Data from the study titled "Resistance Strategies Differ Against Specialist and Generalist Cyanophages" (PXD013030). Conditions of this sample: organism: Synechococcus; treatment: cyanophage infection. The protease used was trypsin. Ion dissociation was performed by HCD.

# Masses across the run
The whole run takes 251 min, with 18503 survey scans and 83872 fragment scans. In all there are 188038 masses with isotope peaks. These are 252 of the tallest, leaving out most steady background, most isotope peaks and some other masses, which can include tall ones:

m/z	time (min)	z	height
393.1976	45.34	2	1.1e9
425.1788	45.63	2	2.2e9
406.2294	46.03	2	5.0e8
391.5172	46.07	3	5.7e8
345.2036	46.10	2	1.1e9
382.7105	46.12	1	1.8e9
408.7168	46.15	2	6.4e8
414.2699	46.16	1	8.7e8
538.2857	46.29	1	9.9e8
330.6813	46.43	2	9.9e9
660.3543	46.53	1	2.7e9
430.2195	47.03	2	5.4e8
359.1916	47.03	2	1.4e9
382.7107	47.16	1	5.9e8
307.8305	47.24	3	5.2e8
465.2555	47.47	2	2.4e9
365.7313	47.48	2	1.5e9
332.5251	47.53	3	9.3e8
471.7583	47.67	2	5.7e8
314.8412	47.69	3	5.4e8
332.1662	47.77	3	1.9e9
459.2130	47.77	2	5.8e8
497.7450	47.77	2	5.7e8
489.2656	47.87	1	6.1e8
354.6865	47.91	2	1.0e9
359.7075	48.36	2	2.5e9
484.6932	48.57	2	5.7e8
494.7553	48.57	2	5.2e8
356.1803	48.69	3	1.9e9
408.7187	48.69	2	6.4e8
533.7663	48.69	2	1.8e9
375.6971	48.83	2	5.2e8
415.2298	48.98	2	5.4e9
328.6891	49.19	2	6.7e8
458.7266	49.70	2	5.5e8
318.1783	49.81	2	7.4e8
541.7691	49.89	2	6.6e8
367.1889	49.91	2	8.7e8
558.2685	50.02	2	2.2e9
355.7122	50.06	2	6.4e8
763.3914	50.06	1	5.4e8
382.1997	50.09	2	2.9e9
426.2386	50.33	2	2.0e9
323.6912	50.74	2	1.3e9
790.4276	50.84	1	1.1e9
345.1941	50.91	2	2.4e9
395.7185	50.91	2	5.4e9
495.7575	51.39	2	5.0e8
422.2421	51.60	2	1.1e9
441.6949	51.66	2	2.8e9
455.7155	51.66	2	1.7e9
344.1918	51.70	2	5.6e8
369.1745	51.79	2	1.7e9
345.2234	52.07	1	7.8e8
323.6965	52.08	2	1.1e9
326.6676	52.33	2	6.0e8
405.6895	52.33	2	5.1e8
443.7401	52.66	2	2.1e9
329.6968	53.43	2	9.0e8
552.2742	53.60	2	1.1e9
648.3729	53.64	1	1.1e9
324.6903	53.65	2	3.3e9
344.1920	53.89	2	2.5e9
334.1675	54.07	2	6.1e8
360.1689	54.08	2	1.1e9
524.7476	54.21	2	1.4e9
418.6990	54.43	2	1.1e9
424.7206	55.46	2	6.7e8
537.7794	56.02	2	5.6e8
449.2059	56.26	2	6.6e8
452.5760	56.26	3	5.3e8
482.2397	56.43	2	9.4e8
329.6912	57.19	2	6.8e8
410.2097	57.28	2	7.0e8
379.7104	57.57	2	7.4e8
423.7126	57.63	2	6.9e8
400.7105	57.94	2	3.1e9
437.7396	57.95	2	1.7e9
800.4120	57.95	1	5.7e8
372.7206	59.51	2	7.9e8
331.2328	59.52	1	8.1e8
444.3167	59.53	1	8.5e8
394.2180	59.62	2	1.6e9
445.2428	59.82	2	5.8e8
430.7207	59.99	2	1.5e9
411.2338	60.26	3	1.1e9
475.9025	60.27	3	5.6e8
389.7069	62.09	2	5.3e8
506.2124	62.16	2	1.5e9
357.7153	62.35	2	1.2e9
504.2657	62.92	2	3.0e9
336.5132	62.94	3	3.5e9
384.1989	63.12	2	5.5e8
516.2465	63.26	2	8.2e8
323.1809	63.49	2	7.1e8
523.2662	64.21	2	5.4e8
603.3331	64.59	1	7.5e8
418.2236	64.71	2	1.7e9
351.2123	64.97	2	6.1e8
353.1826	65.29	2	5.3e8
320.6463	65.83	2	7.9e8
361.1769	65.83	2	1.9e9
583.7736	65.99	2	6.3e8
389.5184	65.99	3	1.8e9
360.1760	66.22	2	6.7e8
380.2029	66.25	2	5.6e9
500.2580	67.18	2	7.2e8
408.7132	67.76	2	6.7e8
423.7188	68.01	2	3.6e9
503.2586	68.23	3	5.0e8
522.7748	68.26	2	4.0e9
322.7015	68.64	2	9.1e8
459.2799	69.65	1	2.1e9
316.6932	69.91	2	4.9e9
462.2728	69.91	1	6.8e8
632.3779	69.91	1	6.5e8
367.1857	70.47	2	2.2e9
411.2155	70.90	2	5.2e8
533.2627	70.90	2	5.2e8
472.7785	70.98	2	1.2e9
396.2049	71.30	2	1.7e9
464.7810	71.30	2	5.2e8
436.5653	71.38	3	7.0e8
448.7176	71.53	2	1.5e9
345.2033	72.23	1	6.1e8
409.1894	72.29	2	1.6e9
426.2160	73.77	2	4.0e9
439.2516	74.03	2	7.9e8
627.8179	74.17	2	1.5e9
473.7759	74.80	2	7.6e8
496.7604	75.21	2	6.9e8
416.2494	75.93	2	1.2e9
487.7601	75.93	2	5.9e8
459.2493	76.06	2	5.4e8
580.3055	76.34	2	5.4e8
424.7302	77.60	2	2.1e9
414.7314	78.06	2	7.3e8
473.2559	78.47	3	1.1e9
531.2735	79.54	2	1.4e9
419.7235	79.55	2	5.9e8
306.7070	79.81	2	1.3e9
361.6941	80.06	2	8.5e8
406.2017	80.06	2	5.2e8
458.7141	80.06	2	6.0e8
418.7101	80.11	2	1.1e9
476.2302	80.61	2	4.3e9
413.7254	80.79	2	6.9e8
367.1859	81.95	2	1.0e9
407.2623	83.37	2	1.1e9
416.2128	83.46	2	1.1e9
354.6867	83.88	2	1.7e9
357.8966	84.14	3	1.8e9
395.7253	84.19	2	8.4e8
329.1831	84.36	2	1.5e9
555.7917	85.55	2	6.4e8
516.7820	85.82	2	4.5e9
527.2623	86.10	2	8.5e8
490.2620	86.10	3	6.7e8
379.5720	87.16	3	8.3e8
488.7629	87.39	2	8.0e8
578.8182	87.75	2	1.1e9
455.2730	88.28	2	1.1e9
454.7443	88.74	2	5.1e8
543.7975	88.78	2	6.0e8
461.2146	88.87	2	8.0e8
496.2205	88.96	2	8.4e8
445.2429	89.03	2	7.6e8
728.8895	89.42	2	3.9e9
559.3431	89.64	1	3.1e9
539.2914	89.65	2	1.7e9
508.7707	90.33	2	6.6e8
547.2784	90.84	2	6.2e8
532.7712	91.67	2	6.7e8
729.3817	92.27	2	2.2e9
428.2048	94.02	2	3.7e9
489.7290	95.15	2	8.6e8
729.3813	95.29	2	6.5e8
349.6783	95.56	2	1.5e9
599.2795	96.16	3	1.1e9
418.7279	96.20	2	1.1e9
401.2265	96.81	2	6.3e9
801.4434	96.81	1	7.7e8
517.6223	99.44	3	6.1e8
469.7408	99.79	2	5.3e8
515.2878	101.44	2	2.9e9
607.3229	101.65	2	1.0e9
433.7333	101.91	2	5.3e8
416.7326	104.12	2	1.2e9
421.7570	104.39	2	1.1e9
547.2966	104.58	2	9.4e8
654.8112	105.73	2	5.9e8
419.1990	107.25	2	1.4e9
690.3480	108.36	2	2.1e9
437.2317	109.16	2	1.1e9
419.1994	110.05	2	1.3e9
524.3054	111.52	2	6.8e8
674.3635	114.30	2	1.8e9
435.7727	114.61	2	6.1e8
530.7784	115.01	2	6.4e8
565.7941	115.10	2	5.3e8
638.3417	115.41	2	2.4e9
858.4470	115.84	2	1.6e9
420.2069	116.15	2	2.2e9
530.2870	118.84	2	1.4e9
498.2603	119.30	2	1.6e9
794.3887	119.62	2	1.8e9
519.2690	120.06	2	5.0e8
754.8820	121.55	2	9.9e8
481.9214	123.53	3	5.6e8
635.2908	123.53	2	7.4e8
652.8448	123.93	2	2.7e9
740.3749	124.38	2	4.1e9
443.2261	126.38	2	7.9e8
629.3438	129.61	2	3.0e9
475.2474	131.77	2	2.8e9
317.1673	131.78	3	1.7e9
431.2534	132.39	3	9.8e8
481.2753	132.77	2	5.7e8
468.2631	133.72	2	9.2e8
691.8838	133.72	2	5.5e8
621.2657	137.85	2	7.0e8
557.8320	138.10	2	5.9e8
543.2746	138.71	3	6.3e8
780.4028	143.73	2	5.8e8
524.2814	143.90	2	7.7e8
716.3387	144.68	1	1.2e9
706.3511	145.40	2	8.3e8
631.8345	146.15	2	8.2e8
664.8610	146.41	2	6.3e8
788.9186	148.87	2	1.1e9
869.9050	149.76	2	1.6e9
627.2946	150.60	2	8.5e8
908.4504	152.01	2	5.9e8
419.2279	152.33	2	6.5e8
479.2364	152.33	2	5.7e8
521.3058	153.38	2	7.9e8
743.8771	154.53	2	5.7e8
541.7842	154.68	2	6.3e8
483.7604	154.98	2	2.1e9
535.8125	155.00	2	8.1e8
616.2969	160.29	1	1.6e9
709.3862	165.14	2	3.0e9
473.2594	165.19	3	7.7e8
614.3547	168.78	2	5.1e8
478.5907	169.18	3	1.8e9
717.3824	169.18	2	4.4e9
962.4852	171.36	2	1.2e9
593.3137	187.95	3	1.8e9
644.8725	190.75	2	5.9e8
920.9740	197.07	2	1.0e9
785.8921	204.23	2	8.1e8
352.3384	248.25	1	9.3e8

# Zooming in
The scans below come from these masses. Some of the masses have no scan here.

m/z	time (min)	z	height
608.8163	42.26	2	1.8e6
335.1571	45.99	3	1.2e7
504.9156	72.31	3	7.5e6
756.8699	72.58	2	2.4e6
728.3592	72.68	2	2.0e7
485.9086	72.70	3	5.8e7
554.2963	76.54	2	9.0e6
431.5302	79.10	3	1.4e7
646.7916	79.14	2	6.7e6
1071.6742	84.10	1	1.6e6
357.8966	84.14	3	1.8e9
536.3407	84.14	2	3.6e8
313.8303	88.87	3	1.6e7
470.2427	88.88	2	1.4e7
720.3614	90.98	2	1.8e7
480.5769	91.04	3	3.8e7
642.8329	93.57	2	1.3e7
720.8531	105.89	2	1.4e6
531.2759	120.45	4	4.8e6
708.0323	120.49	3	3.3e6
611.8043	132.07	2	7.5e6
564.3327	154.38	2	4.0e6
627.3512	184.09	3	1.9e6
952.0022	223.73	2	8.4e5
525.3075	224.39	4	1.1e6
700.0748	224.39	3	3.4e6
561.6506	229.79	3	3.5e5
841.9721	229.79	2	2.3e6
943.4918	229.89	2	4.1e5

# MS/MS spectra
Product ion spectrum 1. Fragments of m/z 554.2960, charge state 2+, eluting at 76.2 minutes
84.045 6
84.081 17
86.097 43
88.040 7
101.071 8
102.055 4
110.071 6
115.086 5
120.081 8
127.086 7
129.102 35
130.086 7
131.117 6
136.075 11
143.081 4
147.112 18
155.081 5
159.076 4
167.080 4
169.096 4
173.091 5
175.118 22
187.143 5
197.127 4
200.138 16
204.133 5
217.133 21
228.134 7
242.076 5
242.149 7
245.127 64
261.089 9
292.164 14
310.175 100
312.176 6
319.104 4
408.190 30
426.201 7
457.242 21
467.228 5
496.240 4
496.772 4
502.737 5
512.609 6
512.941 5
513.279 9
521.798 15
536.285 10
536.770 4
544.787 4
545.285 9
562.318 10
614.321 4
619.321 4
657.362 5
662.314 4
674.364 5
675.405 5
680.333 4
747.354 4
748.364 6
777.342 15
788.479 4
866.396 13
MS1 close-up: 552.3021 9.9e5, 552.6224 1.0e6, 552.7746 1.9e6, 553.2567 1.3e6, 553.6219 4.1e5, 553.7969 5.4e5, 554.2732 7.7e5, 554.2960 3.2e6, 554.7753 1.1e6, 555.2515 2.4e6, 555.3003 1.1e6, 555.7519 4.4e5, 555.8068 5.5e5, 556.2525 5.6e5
Peak assignments:
  175.12 y1
  312.18 y2
  562.32 y4
  675.41 y5
  788.48 y6
  496.77 y8²⁺
  319.10 b3
  545.29 b5
  521.80 precursor-CH4SO²⁺
  544.79 precursor-H2O²⁺
  86.10 L/I immonium
  110.07 H immonium
Assignment: NGM[Oxidation]LLHIHR picked at isotope +1
Match confidence: likely, 70%

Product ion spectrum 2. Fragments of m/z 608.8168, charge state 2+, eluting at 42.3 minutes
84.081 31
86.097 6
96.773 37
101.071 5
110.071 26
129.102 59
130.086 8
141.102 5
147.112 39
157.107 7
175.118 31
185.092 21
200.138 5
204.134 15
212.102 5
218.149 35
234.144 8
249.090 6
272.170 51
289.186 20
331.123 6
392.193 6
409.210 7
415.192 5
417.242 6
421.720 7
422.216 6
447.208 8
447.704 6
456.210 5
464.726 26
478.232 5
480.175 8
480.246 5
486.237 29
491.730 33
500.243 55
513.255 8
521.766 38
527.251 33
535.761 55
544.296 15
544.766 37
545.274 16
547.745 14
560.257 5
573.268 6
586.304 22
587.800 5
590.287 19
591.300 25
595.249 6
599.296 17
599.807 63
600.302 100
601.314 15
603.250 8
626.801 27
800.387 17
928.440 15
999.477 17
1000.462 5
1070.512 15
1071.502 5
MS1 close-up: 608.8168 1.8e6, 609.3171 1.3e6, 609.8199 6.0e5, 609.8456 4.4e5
Peak assignments:
  147.11 y1
  218.15 y2
  289.19 y3
  417.24 y4
  415.19 b3
  800.39 b6
  928.44 b7
  464.73 b7²⁺
  999.48 b8
  500.24 b8²⁺
  1070.51 b9
  535.76 b9²⁺
  129.10 y1-H2O
  130.09 y1-NH3
  200.14 y2-H2O
  521.77 y9-H2O²⁺
  456.21 b7-NH3²⁺
  491.73 b8-NH3²⁺
  527.25 b9-NH3²⁺
  599.81 precursor-H2O²⁺
  600.30 precursor-NH3²⁺
  84.08 K-NH3 immonium
  101.07 Q immonium
Assignment: REEEAK[Carbamidomethyl]QAAK
Match confidence: toss-up, 60%
Other contenders: REEE[Carbamidomethyl]AKQAAK, long shot, 10%
The fragments leave the site open.

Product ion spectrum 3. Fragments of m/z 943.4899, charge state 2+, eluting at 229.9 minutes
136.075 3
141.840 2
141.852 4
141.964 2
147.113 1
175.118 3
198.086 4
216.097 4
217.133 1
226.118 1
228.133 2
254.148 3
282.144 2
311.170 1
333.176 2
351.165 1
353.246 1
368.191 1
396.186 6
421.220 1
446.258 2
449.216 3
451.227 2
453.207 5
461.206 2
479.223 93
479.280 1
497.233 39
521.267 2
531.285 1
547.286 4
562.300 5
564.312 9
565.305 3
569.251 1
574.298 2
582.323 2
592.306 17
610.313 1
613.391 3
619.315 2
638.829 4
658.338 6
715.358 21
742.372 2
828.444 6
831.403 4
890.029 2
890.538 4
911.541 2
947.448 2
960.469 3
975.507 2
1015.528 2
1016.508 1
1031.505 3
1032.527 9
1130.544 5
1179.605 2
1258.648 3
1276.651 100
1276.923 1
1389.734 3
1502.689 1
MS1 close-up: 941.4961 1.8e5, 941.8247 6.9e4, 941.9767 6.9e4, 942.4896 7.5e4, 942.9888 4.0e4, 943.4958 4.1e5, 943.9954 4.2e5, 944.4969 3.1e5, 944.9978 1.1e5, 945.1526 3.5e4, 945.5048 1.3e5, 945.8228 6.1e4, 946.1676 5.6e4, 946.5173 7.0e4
Peak assignments:
  147.11 y1
  333.18 y3
  446.26 y4
  658.34 y6
  715.36 y7
  828.44 y8
  975.51 y9
  1032.53 y10
  1179.61 y11
  1276.65 y12
  638.83 y12²⁺
  1389.73 y13
  282.14 b3
  396.19 b4
  497.23 b5
  610.31 b6
  1258.65 y12-H2O
  479.22 b5-H2O
  592.31 b6-H2O
  254.15 a3
  368.19 a4
  582.32 a6
  198.09 internal NT-H2O
  216.10 internal NT
  228.13 internal IN
  449.22 internal PFGF
  562.30 internal PFGFI
Assignment: [Gln->pyro-Glu]-QGINTIPFGFIGPDLADK
Match confidence: near certain, 99%

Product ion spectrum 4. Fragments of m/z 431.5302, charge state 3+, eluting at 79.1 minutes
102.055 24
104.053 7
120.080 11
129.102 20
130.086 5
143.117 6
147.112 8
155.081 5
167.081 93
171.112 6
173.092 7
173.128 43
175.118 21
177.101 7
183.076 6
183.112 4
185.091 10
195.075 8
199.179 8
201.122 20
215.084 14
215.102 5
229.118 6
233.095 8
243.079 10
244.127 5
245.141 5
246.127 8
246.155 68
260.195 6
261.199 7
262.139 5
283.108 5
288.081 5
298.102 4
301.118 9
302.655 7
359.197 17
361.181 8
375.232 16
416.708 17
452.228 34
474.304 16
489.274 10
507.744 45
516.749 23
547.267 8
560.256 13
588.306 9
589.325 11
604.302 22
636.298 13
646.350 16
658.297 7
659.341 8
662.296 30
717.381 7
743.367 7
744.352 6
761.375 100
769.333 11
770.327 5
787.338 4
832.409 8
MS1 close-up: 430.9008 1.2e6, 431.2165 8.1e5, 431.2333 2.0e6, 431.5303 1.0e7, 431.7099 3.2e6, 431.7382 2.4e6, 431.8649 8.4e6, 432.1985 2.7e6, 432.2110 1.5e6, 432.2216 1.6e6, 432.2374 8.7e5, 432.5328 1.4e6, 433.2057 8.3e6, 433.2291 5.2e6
Peak assignments:
  175.12 y1
  246.16 y2
  361.18 y3
  489.27 y4
  245.14 y4²⁺
  604.30 y5
  302.66 y5²⁺
  717.38 y6
  359.20 y6²⁺
  832.41 y7
  416.71 y7²⁺
  452.23 y8²⁺
  516.75 y9²⁺
  507.74 y9-H2O²⁺
  243.08 b2-H2O
  102.06 a1
  233.10 a2
  104.05 M immonium
Assignment: EMEADLDKDAR
Match confidence: near certain, 99%

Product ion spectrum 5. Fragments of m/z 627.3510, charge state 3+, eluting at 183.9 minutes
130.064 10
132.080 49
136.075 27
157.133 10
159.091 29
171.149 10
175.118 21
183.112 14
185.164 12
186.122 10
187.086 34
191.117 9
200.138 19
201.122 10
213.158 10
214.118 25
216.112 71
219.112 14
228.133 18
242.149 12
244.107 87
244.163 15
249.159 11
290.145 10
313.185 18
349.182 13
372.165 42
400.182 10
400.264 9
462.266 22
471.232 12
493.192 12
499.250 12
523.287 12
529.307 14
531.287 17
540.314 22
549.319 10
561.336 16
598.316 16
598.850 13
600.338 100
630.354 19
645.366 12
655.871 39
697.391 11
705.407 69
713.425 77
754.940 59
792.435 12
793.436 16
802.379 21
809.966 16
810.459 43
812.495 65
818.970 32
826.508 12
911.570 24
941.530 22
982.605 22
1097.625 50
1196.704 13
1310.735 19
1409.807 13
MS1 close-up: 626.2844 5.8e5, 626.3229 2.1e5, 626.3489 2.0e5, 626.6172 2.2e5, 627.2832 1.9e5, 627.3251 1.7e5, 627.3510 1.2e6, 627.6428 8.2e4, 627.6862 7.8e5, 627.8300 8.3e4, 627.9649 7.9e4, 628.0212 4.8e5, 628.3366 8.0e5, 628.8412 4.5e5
Peak assignments:
  244.16 y2
  400.26 y3
  529.31 y4
  600.34 y5
  713.43 y6
  812.50 y7
  911.57 y8
  982.61 y9
  1097.63 y10
  549.32 y10²⁺
  1196.70 y11
  598.85 y11²⁺
  1310.74 y12
  655.87 y12²⁺
  1409.81 y13
  705.41 y13²⁺
  754.94 y14²⁺
  818.97 y15²⁺
  244.11 b2
  372.17 b3
  471.23 b4
  540.31 y10-H2O²⁺
  809.97 y15-H2O²⁺
  810.46 y15-NH3²⁺
  216.11 a2
  185.16 internal VI-CO
  186.12 internal VN-CO
  200.14 internal QV-CO
  213.16 internal VI
  214.12 internal VN
  228.13 internal QV
  313.19 internal VVN
  400.18 internal NVDA
  159.09 W immonium
Assignment: GWQVVNVDAVVIAERPK
Match confidence: near certain, 99%

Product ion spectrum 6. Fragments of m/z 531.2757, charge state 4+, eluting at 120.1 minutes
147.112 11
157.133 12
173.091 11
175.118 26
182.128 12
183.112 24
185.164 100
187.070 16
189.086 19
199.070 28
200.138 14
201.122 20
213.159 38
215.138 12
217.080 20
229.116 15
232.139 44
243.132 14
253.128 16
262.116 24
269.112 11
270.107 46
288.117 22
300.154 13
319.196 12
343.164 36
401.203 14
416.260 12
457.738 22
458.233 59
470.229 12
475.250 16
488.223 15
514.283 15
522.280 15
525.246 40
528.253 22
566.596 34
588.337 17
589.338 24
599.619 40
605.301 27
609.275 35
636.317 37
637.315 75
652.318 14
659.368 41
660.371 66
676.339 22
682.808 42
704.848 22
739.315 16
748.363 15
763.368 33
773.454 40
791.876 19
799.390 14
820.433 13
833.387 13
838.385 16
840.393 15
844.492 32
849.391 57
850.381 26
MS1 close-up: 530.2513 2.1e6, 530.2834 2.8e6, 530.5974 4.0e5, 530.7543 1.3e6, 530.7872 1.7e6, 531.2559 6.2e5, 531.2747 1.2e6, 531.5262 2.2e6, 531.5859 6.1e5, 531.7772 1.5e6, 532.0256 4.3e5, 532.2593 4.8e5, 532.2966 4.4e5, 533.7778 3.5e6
Peak assignments:
  175.12 y1
  232.14 y2
  636.32 y12²⁺
  704.85 y13²⁺
  470.23 y13³⁺
  748.36 y14²⁺
  791.88 y15²⁺
  528.25 y15³⁺
  849.39 y16²⁺
  566.60 y16³⁺
  599.62 y17³⁺
  637.32 y18³⁺
  213.16 b2
  840.39 y16-H2O²⁺
  185.16 a2
  300.15 internal LAD
Assignment: VILVDSSHGEVDRPSLADGR
Match confidence: very likely, 90%
Likely also present: DTALAIVNDK/2 at m/z 530.29, with y1 147.11, b2 217.08, b3 288.12, b4 401.20, y4 475.25, y6 659.37

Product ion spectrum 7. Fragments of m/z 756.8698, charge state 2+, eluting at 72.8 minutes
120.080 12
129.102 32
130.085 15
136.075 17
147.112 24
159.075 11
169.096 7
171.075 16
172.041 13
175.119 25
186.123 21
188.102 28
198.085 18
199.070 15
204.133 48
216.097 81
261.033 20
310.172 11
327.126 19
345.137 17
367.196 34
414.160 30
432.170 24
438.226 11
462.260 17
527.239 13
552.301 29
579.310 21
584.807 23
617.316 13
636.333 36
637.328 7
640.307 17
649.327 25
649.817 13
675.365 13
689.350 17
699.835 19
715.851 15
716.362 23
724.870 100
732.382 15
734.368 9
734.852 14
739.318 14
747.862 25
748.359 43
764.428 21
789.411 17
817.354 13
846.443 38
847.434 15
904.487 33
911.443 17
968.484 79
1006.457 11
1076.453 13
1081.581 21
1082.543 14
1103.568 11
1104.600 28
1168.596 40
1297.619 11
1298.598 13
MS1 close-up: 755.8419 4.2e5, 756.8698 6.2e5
Peak assignments:
  204.13 y1
  367.20 y2
  438.23 y3
  636.33 y5
  764.43 y6
  968.48 y8
  1081.58 y9
  1168.60 y10
  584.81 y10²⁺
  649.33 y11²⁺
  216.10 b2
  345.14 b3
  432.17 b4
  186.12 y1-H2O
  904.49 y8-CH4SO
  1104.60 y10-CH4SO
  198.09 b2-H2O
  199.07 b2-NH3
  327.13 b3-H2O
  414.16 b4-H2O
  527.24 b5-H2O
  1082.54 b11-CH4SO
  188.10 a2
  724.87 precursor-CH4SO²⁺
  747.86 precursor-H2O²⁺
  748.36 precursor-NH3²⁺
  136.08 Y immonium
Assignment: NTESLGM[Oxidation]KPTAYK[Carbamidomethyl]
Match confidence: long shot, 20%
Other contenders: NTESLGM[Oxidation]K[Carbamidomethyl]PTAYK, long shot, 20%
The fragments leave the site open.

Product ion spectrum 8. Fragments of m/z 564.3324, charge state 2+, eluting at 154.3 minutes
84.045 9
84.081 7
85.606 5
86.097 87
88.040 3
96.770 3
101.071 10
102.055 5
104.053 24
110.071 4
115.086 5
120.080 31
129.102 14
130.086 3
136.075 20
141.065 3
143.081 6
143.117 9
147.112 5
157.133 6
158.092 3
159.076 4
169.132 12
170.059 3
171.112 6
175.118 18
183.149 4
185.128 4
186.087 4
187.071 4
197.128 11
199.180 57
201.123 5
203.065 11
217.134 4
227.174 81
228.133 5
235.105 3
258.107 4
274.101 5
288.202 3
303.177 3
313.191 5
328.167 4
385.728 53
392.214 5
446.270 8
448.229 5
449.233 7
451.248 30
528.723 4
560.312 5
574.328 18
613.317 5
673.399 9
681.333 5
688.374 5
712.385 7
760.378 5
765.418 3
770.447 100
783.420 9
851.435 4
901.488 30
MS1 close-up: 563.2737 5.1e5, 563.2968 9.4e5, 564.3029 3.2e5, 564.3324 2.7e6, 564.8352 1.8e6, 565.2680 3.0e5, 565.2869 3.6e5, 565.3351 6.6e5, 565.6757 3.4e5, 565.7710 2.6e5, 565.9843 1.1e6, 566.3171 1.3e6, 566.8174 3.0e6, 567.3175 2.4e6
Peak assignments:
  175.12 y1
  288.20 y2
  446.27 y4
  574.33 y5
  673.40 y6
  770.45 y7
  385.73 y7²⁺
  901.49 y8
  451.25 y8²⁺
  227.17 b2
  158.09 y1-NH3
  199.18 a2
  141.07 internal SA-H2O
  157.13 internal AL-CO
  159.08 internal SA
  169.13 internal PV-CO
  185.13 internal AL
  197.13 internal PV
  228.13 internal VQ
  328.17 internal MPV
  84.05 Q-NH3 immonium
  86.10 L/I immonium
  101.07 Q immonium
  104.05 M immonium
Assignment: LLMPVQSALR
Match confidence: near certain, 99%

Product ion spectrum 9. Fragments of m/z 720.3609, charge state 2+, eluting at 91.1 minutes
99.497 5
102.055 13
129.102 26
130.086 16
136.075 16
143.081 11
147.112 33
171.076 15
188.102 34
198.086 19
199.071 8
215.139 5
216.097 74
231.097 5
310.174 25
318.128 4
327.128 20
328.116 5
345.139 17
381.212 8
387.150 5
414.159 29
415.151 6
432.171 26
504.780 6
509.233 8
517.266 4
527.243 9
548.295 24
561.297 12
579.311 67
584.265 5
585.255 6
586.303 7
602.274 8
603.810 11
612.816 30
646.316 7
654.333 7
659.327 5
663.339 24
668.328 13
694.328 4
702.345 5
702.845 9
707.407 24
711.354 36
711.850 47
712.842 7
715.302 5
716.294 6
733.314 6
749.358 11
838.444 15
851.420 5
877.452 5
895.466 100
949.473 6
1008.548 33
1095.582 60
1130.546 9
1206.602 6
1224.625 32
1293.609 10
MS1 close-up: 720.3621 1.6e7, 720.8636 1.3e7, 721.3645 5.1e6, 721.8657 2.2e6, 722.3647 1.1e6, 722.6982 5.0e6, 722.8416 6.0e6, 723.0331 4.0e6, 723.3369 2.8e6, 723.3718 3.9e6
Peak assignments:
  147.11 y1
  310.17 y2
  381.21 y3
  579.31 y5
  707.41 y6
  838.44 y7
  895.47 y8
  1008.55 y9
  504.78 y9²⁺
  1095.58 y10
  548.30 y10²⁺
  1224.63 y11
  612.82 y11²⁺
  663.34 y12²⁺
  216.10 b2
  345.14 b3
  432.17 b4
  602.27 b6
  733.31 b7
  1130.55 b11
  1293.61 b12
  129.10 y1-H2O
  130.09 y1-NH3
  561.30 y5-H2O
  877.45 y8-H2O
  603.81 y11-H2O²⁺
  654.33 y12-H2O²⁺
  198.09 b2-H2O
  199.07 b2-NH3
  327.13 b3-H2O
  328.12 b3-NH3
  414.16 b4-H2O
  527.24 b5-H2O
  584.27 b6-H2O
  585.26 b6-NH3
  715.30 b7-H2O
  716.29 b7-NH3
  188.10 a2
  711.35 precursor-H2O²⁺
  711.85 precursor-NH3²⁺
  231.10 internal TE
  318.13 internal TES
  102.06 E immonium
  136.08 Y immonium
Assignment: NTESLGMKPTAYK
Match confidence: near certain, 99%

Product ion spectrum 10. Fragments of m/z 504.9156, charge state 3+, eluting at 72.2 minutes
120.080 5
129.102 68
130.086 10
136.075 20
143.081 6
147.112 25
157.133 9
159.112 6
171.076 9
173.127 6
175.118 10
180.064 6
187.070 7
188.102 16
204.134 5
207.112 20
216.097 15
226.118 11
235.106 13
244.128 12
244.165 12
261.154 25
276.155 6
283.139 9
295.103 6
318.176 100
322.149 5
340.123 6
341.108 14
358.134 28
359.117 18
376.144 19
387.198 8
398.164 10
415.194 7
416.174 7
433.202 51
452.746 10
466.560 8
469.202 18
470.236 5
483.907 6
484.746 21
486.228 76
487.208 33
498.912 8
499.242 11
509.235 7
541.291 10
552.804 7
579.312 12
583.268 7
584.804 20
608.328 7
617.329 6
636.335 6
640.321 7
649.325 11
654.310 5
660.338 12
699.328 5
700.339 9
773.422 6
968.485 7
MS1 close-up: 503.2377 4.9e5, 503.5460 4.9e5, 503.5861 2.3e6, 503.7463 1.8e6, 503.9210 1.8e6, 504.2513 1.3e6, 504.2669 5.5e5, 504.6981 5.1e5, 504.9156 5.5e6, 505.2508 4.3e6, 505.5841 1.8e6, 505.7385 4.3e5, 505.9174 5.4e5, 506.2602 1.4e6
Compared with scan 9, this peptide measures about 73.02 Da heavier. Recurring here: that scan's b2, y1 and y5. Shifted by that mass, divided by the ion's charge: that scan's y8 to 968.49, y9²⁺ to 541.29, y10²⁺ to 584.80, y11²⁺ to 649.33.
Peak assignments:
  147.11 y1
  579.31 y5
  968.49 y8
  484.75 y8²⁺
  541.29 y9²⁺
  584.80 y10²⁺
  649.33 y11²⁺
  216.10 b2
  129.10 y1-H2O
  130.09 y1-NH3
  452.75 y8-CH4SO²⁺
  552.80 y10-CH4SO²⁺
  617.33 y11-CH4SO²⁺
  640.32 y11-H2O²⁺
  188.10 a2
  498.91 precursor-H2O³⁺
  499.24 precursor-NH3³⁺
  136.08 Y immonium
Assignment: NTESLGM[Oxidation]K[Carbamidomethyl]PTAYK
Match confidence: likely, 70%

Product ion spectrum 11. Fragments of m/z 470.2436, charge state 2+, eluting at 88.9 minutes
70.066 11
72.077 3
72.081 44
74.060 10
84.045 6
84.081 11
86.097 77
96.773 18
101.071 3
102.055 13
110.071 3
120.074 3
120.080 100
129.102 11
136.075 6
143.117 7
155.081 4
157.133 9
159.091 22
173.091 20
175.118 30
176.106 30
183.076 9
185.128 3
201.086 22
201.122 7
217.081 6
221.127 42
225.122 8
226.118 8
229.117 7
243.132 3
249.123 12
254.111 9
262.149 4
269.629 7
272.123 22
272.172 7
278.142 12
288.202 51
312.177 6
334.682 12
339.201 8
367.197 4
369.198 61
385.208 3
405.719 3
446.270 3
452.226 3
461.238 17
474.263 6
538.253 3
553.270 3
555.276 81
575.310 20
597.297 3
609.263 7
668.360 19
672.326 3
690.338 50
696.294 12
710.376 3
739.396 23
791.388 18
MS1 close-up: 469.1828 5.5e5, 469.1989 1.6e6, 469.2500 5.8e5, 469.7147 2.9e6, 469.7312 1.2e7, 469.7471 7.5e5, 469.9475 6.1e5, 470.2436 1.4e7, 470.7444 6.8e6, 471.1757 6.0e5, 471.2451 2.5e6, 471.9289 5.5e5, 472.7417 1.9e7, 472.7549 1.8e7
Peak assignments:
  175.12 y1
  312.18 y2
  369.20 y3
  555.28 y4
  278.14 y4²⁺
  668.36 y5
  334.68 y5²⁺
  739.40 y6
  405.72 y7²⁺
  201.09 b2
  272.12 b3
  385.21 b4
  538.25 y4-NH3
  269.63 y4-NH3²⁺
  183.08 b2-H2O
  254.11 b3-H2O
  367.20 b4-H2O
  553.27 b5-H2O
  102.06 a1
  173.09 a2
  461.24 precursor-H2O²⁺
  157.13 internal AL-CO
  185.13 internal AL
  84.05 E-H2O immonium
  86.10 L/I immonium
  110.07 H immonium
  159.09 W immonium
Assignment: EAALWGHR
Match confidence: near certain, 99%
Likely also present: FTDTADLR/2 at m/z 469.73, with b2 249.12, y2 288.20, y4 474.26, y5 575.31, y6 690.34, y7 791.39

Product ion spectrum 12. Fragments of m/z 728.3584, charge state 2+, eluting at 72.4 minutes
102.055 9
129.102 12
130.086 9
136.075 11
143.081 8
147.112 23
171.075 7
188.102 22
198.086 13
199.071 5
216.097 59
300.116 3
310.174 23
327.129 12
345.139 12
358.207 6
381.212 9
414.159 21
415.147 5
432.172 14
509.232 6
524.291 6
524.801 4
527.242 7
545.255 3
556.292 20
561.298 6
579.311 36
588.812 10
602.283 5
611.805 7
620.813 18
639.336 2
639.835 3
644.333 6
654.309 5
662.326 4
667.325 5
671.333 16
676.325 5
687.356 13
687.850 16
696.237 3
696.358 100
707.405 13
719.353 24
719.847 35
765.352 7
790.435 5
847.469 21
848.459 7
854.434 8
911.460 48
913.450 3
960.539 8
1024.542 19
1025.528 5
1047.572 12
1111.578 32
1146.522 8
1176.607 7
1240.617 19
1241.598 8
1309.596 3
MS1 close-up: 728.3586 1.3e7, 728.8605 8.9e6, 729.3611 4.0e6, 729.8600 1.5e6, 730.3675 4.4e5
Relative to scan 9, the neutral mass is about 15.99 Da heavier. The peaks in common include that scan's b2, b3, b4, y1, y2, y3, y5 and y6. Shifted by that mass: that scan's b12 to 1309.60, y7 to 854.43, y8 to 911.46, y9 to 1024.54, y10 to 1111.58.
Peak assignments:
  147.11 y1
  310.17 y2
  381.21 y3
  579.31 y5
  707.41 y6
  854.43 y7
  911.46 y8
  1024.54 y9
  1111.58 y10
  556.29 y10²⁺
  1240.62 y11
  620.81 y11²⁺
  671.33 y12²⁺
  216.10 b2
  345.14 b3
  432.17 b4
  545.26 b5
  1309.60 b12
  129.10 y1-H2O
  130.09 y1-NH3
  561.30 y5-H2O
  847.47 y8-CH4SO
  1047.57 y10-CH4SO
  524.29 y10-CH4SO²⁺
  588.81 y11-CH4SO²⁺
  611.81 y11-H2O²⁺
  639.34 y12-CH4SO²⁺
  662.33 y12-H2O²⁺
  198.09 b2-H2O
  199.07 b2-NH3
  327.13 b3-H2O
  414.16 b4-H2O
  415.15 b4-NH3
  527.24 b5-H2O
  188.10 a2
  696.36 precursor-CH4SO²⁺
  719.35 precursor-H2O²⁺
  719.85 precursor-NH3²⁺
  102.06 E immonium
  136.08 Y immonium
  639.84 y12-CH4SO²⁺+i
Assignment: NTESLGM[Oxidation]KPTAYK
Match confidence: near certain, 99%

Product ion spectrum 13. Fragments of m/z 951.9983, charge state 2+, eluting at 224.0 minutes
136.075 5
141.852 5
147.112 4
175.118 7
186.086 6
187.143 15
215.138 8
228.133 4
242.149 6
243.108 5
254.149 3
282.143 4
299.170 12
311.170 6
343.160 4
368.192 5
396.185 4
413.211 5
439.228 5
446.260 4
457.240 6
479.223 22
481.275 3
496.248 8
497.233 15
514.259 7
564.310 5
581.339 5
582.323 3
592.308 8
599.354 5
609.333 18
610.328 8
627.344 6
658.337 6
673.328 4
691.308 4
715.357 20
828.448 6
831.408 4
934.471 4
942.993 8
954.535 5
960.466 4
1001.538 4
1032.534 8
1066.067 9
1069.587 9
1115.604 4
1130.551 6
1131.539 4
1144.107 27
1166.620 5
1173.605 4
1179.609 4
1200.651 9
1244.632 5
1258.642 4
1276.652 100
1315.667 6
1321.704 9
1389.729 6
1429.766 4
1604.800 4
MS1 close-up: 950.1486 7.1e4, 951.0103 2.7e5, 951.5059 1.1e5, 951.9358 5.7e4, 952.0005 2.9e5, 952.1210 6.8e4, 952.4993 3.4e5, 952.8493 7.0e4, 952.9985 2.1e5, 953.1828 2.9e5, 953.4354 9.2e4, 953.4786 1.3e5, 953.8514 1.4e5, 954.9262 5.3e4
Relative to scan 3, the neutral mass is about 17.02 Da heavier. Shared peaks include that scan's y4, y6, y7, y8, y10, y11, y12 and y13. Moved by the same mass: that scan's b4 to 413.21, b5 to 514.26, b6 to 627.34.
Peak assignments:
  147.11 y1
  446.26 y4
  658.34 y6
  715.36 y7
  828.45 y8
  1032.53 y10
  1179.61 y11
  1276.65 y12
  1389.73 y13
  186.09 b2
  299.17 b3
  413.21 b4
  514.26 b5
  627.34 b6
  1258.64 y12-H2O
  282.14 b3-NH3
  396.19 b4-NH3
  496.25 b5-H2O
  497.23 b5-NH3
  609.33 b6-H2O
  942.99 precursor-H2O²⁺
  187.14 internal TI-CO
  215.14 internal TI
  228.13 internal IN
Assignment: QGINTIPFGFIGPDLADK
Match confidence: near certain, 99%

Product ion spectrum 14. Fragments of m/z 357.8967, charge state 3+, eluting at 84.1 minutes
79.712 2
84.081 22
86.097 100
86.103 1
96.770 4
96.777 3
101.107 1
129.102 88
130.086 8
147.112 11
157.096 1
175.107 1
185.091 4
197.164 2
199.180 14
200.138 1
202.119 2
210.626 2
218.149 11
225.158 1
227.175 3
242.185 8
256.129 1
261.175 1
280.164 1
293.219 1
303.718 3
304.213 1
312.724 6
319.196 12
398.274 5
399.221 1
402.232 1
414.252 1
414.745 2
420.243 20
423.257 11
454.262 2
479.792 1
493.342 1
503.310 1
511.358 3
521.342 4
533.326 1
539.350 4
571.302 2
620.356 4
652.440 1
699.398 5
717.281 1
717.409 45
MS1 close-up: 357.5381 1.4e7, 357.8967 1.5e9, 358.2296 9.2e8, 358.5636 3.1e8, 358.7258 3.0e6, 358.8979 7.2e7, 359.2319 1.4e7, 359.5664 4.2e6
Peak assignments:
  147.11 y1
  218.15 y2
  319.20 y3
  420.24 y4
  210.63 y4²⁺
  533.33 y5
  620.36 y6
  717.41 y7
  423.26 y8²⁺
  479.79 y9²⁺
  227.18 b2
  539.35 b5
  652.44 b6
  129.10 y1-H2O
  130.09 y1-NH3
  200.14 y2-H2O
  402.23 y4-H2O
  699.40 y7-H2O
  414.25 y8-H2O²⁺
  414.75 y8-NH3²⁺
  521.34 b5-H2O
  261.18 b5-H2O²⁺
  199.18 a2
  511.36 a5
  157.10 internal PS-CO
  185.09 internal PS
  242.19 internal LK
  399.22 internal PSIT
  571.30 internal PSITTA
  84.08 K-NH3 immonium
  86.10 L/I immonium
  101.11 K immonium
Assignment: LLKPSITTAK
Match confidence: near certain, 99%

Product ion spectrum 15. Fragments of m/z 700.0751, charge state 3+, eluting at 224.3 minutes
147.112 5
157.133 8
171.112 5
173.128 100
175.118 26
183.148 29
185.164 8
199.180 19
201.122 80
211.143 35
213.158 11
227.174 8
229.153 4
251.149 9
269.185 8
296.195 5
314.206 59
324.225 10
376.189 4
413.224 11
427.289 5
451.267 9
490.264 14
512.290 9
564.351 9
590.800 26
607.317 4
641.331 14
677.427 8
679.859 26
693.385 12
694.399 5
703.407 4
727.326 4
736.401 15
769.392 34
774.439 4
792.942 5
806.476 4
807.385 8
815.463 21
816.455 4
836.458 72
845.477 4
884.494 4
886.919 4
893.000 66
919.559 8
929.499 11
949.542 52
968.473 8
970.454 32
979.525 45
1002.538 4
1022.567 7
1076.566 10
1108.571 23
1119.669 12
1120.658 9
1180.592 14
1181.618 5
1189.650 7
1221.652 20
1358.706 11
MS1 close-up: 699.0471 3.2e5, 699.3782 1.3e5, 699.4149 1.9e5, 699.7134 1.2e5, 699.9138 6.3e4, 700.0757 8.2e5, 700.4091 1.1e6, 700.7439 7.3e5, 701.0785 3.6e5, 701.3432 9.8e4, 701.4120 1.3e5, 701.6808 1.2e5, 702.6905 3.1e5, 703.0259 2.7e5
Peak assignments:
  175.12 y1
  413.22 y3
  512.29 y4
  641.33 y5
  769.39 y6
  979.53 y8
  490.26 y8²⁺
  1108.57 y9
  1221.65 y10
  1358.71 y11
  679.86 y11²⁺
  736.40 y12²⁺
  792.94 y13²⁺
  836.46 y14²⁺
  893.00 y15²⁺
  949.54 y16²⁺
  201.12 b2
  314.21 b3
  427.29 b4
  1119.67 b10
  376.19 y6-H2O²⁺
  884.49 y15-NH3²⁺
  296.20 b3-H2O
  173.13 a2
  694.40 precursor-NH3³⁺
  183.15 internal PI-CO
  199.18 internal LL-CO
  211.14 internal PI
  227.17 internal LL
  251.15 internal LH
  451.27 internal SILH
Assignment: SLLISILHLEPIQEVTHR
Match confidence: very likely, 90%

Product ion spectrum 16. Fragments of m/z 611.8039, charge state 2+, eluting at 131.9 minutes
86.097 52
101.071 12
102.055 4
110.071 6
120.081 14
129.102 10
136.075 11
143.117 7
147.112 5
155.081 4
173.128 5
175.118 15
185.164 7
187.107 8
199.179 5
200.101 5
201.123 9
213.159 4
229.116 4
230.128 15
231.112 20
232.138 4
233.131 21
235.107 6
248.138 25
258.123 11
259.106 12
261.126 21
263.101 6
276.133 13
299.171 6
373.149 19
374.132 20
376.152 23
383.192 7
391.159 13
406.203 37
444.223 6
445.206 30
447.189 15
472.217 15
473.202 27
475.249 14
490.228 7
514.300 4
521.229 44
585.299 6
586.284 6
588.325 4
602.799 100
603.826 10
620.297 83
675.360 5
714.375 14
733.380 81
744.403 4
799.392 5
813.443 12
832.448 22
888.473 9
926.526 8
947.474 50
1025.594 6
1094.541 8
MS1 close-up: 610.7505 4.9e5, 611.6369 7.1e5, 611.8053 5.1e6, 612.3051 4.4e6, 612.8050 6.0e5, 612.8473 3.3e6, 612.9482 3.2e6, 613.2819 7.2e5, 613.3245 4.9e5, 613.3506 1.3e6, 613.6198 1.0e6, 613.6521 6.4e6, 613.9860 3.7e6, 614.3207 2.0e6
Peak assignments:
  175.12 y1
  232.14 y2
  406.20 y4
  521.23 y5
  620.30 y6
  733.38 y7
  832.45 y8
  947.47 y9
  1094.54 y10
  276.13 b2
  391.16 b3
  490.23 b4
  258.12 b2-H2O
  259.11 b2-NH3
  373.15 b3-H2O
  374.13 b3-NH3
  472.22 b4-H2O
  473.20 b4-NH3
  585.30 b5-H2O
  586.28 b5-NH3
  799.39 b7-H2O
  101.07 a1
  248.14 a2
  602.80 precursor-H2O²⁺
  185.16 internal VI-CO
  213.16 internal VI
  235.11 internal FD-CO
  263.10 internal FD
  475.25 internal FDVI
  86.10 L/I immonium
  120.08 F immonium
Assignment: QFDVIVDSSGR
Match confidence: near certain, 99%

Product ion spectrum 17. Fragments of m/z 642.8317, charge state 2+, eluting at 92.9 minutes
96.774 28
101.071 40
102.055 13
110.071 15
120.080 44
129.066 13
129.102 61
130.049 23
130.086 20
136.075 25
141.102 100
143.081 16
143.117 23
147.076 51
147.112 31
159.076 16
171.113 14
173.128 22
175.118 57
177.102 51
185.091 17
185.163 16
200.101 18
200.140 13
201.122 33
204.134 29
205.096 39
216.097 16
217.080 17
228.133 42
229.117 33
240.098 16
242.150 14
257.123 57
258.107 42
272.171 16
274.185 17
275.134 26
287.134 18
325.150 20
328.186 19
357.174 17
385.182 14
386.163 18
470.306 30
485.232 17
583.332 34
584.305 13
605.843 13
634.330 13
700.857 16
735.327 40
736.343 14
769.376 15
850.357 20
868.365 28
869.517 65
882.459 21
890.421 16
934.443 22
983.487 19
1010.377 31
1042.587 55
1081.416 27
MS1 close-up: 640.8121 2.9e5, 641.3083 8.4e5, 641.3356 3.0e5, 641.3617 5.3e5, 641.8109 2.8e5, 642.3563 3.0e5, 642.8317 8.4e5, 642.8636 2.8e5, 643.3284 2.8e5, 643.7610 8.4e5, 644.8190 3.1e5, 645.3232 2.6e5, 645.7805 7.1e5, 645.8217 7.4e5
Peak assignments: none made
Assignment: unassigned

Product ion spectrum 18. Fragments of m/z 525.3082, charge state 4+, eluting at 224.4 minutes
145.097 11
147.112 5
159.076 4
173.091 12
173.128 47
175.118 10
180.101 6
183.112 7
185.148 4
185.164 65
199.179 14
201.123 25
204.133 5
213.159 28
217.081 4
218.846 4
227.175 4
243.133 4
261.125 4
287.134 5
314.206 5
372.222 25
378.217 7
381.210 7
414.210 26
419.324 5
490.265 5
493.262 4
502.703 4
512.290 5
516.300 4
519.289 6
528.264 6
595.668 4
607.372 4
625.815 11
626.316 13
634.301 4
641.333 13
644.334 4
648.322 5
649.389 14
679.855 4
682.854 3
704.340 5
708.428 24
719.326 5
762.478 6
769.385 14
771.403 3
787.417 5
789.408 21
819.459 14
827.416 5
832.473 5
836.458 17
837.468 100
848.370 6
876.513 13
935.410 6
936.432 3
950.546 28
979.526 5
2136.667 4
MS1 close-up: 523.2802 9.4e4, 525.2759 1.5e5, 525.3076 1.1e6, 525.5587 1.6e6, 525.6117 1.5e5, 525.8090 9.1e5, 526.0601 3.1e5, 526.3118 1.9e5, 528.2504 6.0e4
The same neutral mass as scan 15, in a different charge state and at about the same time. Shared peaks include that scan's y1, y4, y5, y6, y8, y8²⁺, y11²⁺ and y14²⁺.
Peak assignments:
  175.12 y1
  512.29 y4
  641.33 y5
  769.39 y6
  979.53 y8
  490.27 y8²⁺
  679.86 y11²⁺
  836.46 y14²⁺
  595.67 y15³⁺
  201.12 b2
  314.21 b3
  183.11 b2-H2O
  173.13 a2
Assignment: SLLISILHLEPIQEVTHR
Match confidence: very likely, 90%

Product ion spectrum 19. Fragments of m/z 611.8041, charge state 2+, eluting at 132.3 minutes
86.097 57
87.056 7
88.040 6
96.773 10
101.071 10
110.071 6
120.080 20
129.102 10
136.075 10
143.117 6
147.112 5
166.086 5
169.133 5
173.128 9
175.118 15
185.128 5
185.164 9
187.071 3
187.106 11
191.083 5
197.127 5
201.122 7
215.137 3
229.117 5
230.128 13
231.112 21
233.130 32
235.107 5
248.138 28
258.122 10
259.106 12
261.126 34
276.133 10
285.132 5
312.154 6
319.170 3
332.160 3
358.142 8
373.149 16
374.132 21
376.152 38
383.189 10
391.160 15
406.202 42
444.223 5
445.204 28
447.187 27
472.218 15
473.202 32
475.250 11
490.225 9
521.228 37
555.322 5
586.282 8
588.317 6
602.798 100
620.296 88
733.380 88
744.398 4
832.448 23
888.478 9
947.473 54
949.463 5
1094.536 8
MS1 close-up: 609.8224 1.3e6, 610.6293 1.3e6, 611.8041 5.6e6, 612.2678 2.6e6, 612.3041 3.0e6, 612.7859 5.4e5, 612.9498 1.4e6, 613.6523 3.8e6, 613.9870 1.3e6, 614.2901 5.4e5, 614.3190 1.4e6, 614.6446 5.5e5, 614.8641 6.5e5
The same precursor as scan 16 and at about the same time. The peaks in common include scan 16's y1, y4, y5, y6, y7, y8, y9 and y10.
Peak assignments:
  175.12 y1
  319.17 y3
  406.20 y4
  521.23 y5
  620.30 y6
  733.38 y7
  832.45 y8
  947.47 y9
  1094.54 y10
  276.13 b2
  391.16 b3
  490.23 b4
  258.12 b2-H2O
  259.11 b2-NH3
  373.15 b3-H2O
  374.13 b3-NH3
  472.22 b4-H2O
  473.20 b4-NH3
  586.28 b5-NH3
  101.07 a1
  248.14 a2
  602.80 precursor-H2O²⁺
  475.25 internal FDVI
  86.10 L/I immonium
  88.04 D immonium
  120.08 F immonium
Assignment: QFDVIVDSSGR
Match confidence: near certain, 99%

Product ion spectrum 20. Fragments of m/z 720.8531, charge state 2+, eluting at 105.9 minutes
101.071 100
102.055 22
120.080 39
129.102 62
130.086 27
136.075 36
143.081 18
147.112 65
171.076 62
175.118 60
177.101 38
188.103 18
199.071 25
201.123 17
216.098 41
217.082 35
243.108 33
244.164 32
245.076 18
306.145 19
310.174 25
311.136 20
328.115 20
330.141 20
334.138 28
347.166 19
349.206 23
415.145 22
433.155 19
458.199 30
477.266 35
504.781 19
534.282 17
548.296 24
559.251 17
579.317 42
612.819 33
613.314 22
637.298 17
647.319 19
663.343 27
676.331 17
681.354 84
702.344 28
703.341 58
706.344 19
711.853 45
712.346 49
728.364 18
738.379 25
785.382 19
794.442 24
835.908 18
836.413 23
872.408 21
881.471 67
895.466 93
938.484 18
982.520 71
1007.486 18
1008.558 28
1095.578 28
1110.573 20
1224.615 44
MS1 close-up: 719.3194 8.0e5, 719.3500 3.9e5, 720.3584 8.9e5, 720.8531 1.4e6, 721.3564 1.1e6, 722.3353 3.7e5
Against scan 9, the neutral mass is about 0.98 Da heavier. Recurring here: scan 9's y8, y9, y9²⁺, y10, y10²⁺, y11, y11²⁺ and y12²⁺. Shifted by that mass: that scan's b2 to 217.08, b4 to 433.16.
Peak assignments:
  147.11 y1
  310.17 y2
  579.32 y5
  895.47 y8
  1008.56 y9
  504.78 y9²⁺
  1095.58 y10
  548.30 y10²⁺
  1224.62 y11
  612.82 y11²⁺
  663.34 y12²⁺
  217.08 b2
  433.16 b4
  129.10 y1-H2O
  130.09 y1-NH3
  199.07 b2-H2O
  328.12 b3-H2O
  415.15 b4-H2O
  711.85 precursor-H2O²⁺
  712.35 precursor-NH3²⁺
  102.06 E immonium
  136.08 Y immonium
Assignment: N[Deamidated]TESLGMKPTAYK
Match confidence: near certain, 99%

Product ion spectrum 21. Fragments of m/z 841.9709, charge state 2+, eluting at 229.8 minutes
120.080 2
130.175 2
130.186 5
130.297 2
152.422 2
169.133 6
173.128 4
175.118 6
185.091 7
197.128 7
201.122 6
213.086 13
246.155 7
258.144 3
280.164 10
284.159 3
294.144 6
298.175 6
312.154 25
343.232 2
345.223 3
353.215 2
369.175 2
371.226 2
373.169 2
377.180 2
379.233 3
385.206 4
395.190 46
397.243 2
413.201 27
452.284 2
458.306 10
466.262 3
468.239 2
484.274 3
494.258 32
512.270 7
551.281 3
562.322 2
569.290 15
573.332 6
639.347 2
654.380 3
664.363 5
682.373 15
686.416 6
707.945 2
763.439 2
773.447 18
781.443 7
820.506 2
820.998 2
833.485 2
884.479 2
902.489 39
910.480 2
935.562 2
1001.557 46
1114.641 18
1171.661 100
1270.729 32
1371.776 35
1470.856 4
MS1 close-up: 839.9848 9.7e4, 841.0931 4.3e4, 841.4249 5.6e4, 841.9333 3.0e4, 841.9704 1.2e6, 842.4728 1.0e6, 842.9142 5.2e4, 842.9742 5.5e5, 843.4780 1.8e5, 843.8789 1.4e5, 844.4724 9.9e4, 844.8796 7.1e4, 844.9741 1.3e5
Peak assignments:
  175.12 y1
  246.16 y2
  345.22 y3
  458.31 y4
  573.33 y5
  686.42 y6
  773.45 y7
  902.49 y8
  1001.56 y9
  1114.64 y10
  1171.66 y11
  1270.73 y12
  1371.78 y13
  1470.86 y14
  213.09 b2
  312.15 b3
  413.20 b4
  512.27 b5
  569.29 b6
  682.37 b7
  781.44 b8
  910.48 b9
  884.48 y8-H2O
  294.14 b3-H2O
  395.19 b4-H2O
  494.26 b5-H2O
  551.28 b6-H2O
  664.36 b7-H2O
  185.09 a2
  284.16 a3
  385.21 a4
  484.27 a5
  654.38 a7
  169.13 internal PV-CO
  173.13 internal VT-CO
  197.13 internal PV
  201.12 internal VT
  258.14 internal TVG
  280.16 internal PVT-H2O
  298.18 internal PVT
  371.23 internal TVGL
  397.24 internal PVTV
Assignment: DPVTVGLVESLDLVAR
Match confidence: near certain, 99%

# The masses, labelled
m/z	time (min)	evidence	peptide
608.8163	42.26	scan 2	REEEAK[Carbamidomethyl]QAAK (uncertain)
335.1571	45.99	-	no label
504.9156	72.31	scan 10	NTESLGM[Oxidation]K[Carbamidomethyl]PTAYK (uncertain)
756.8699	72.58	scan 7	NTESLGM[Oxidation]KPTAYK[Carbamidomethyl] (only a guess)
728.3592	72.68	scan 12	NTESLGM[Oxidation]KPTAYK
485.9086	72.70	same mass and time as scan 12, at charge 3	NTESLGM[Oxidation]KPTAYK
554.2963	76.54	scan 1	NGM[Oxidation]LLHIHR picked at isotope +1 (uncertain)
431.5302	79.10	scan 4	EMEADLDKDAR
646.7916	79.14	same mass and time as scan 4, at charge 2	EMEADLDKDAR
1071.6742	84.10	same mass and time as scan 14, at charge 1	LLKPSITTAK
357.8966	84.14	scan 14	LLKPSITTAK
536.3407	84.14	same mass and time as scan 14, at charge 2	LLKPSITTAK
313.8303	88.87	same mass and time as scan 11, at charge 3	EAALWGHR
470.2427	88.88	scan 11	EAALWGHR
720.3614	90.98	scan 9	NTESLGMKPTAYK
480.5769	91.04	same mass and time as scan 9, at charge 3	NTESLGMKPTAYK
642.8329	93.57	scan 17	no label
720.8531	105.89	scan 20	N[Deamidated]TESLGMKPTAYK
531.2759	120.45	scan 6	VILVDSSHGEVDRPSLADGR
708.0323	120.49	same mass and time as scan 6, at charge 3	VILVDSSHGEVDRPSLADGR
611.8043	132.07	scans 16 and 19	QFDVIVDSSGR
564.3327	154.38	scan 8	LLMPVQSALR
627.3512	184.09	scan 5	GWQVVNVDAVVIAERPK
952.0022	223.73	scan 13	QGINTIPFGFIGPDLADK
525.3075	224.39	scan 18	SLLISILHLEPIQEVTHR
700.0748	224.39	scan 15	SLLISILHLEPIQEVTHR
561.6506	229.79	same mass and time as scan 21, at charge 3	DPVTVGLVESLDLVAR
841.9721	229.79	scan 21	DPVTVGLVESLDLVAR
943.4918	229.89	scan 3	[Gln->pyro-Glu]-QGINTIPFGFIGPDLADK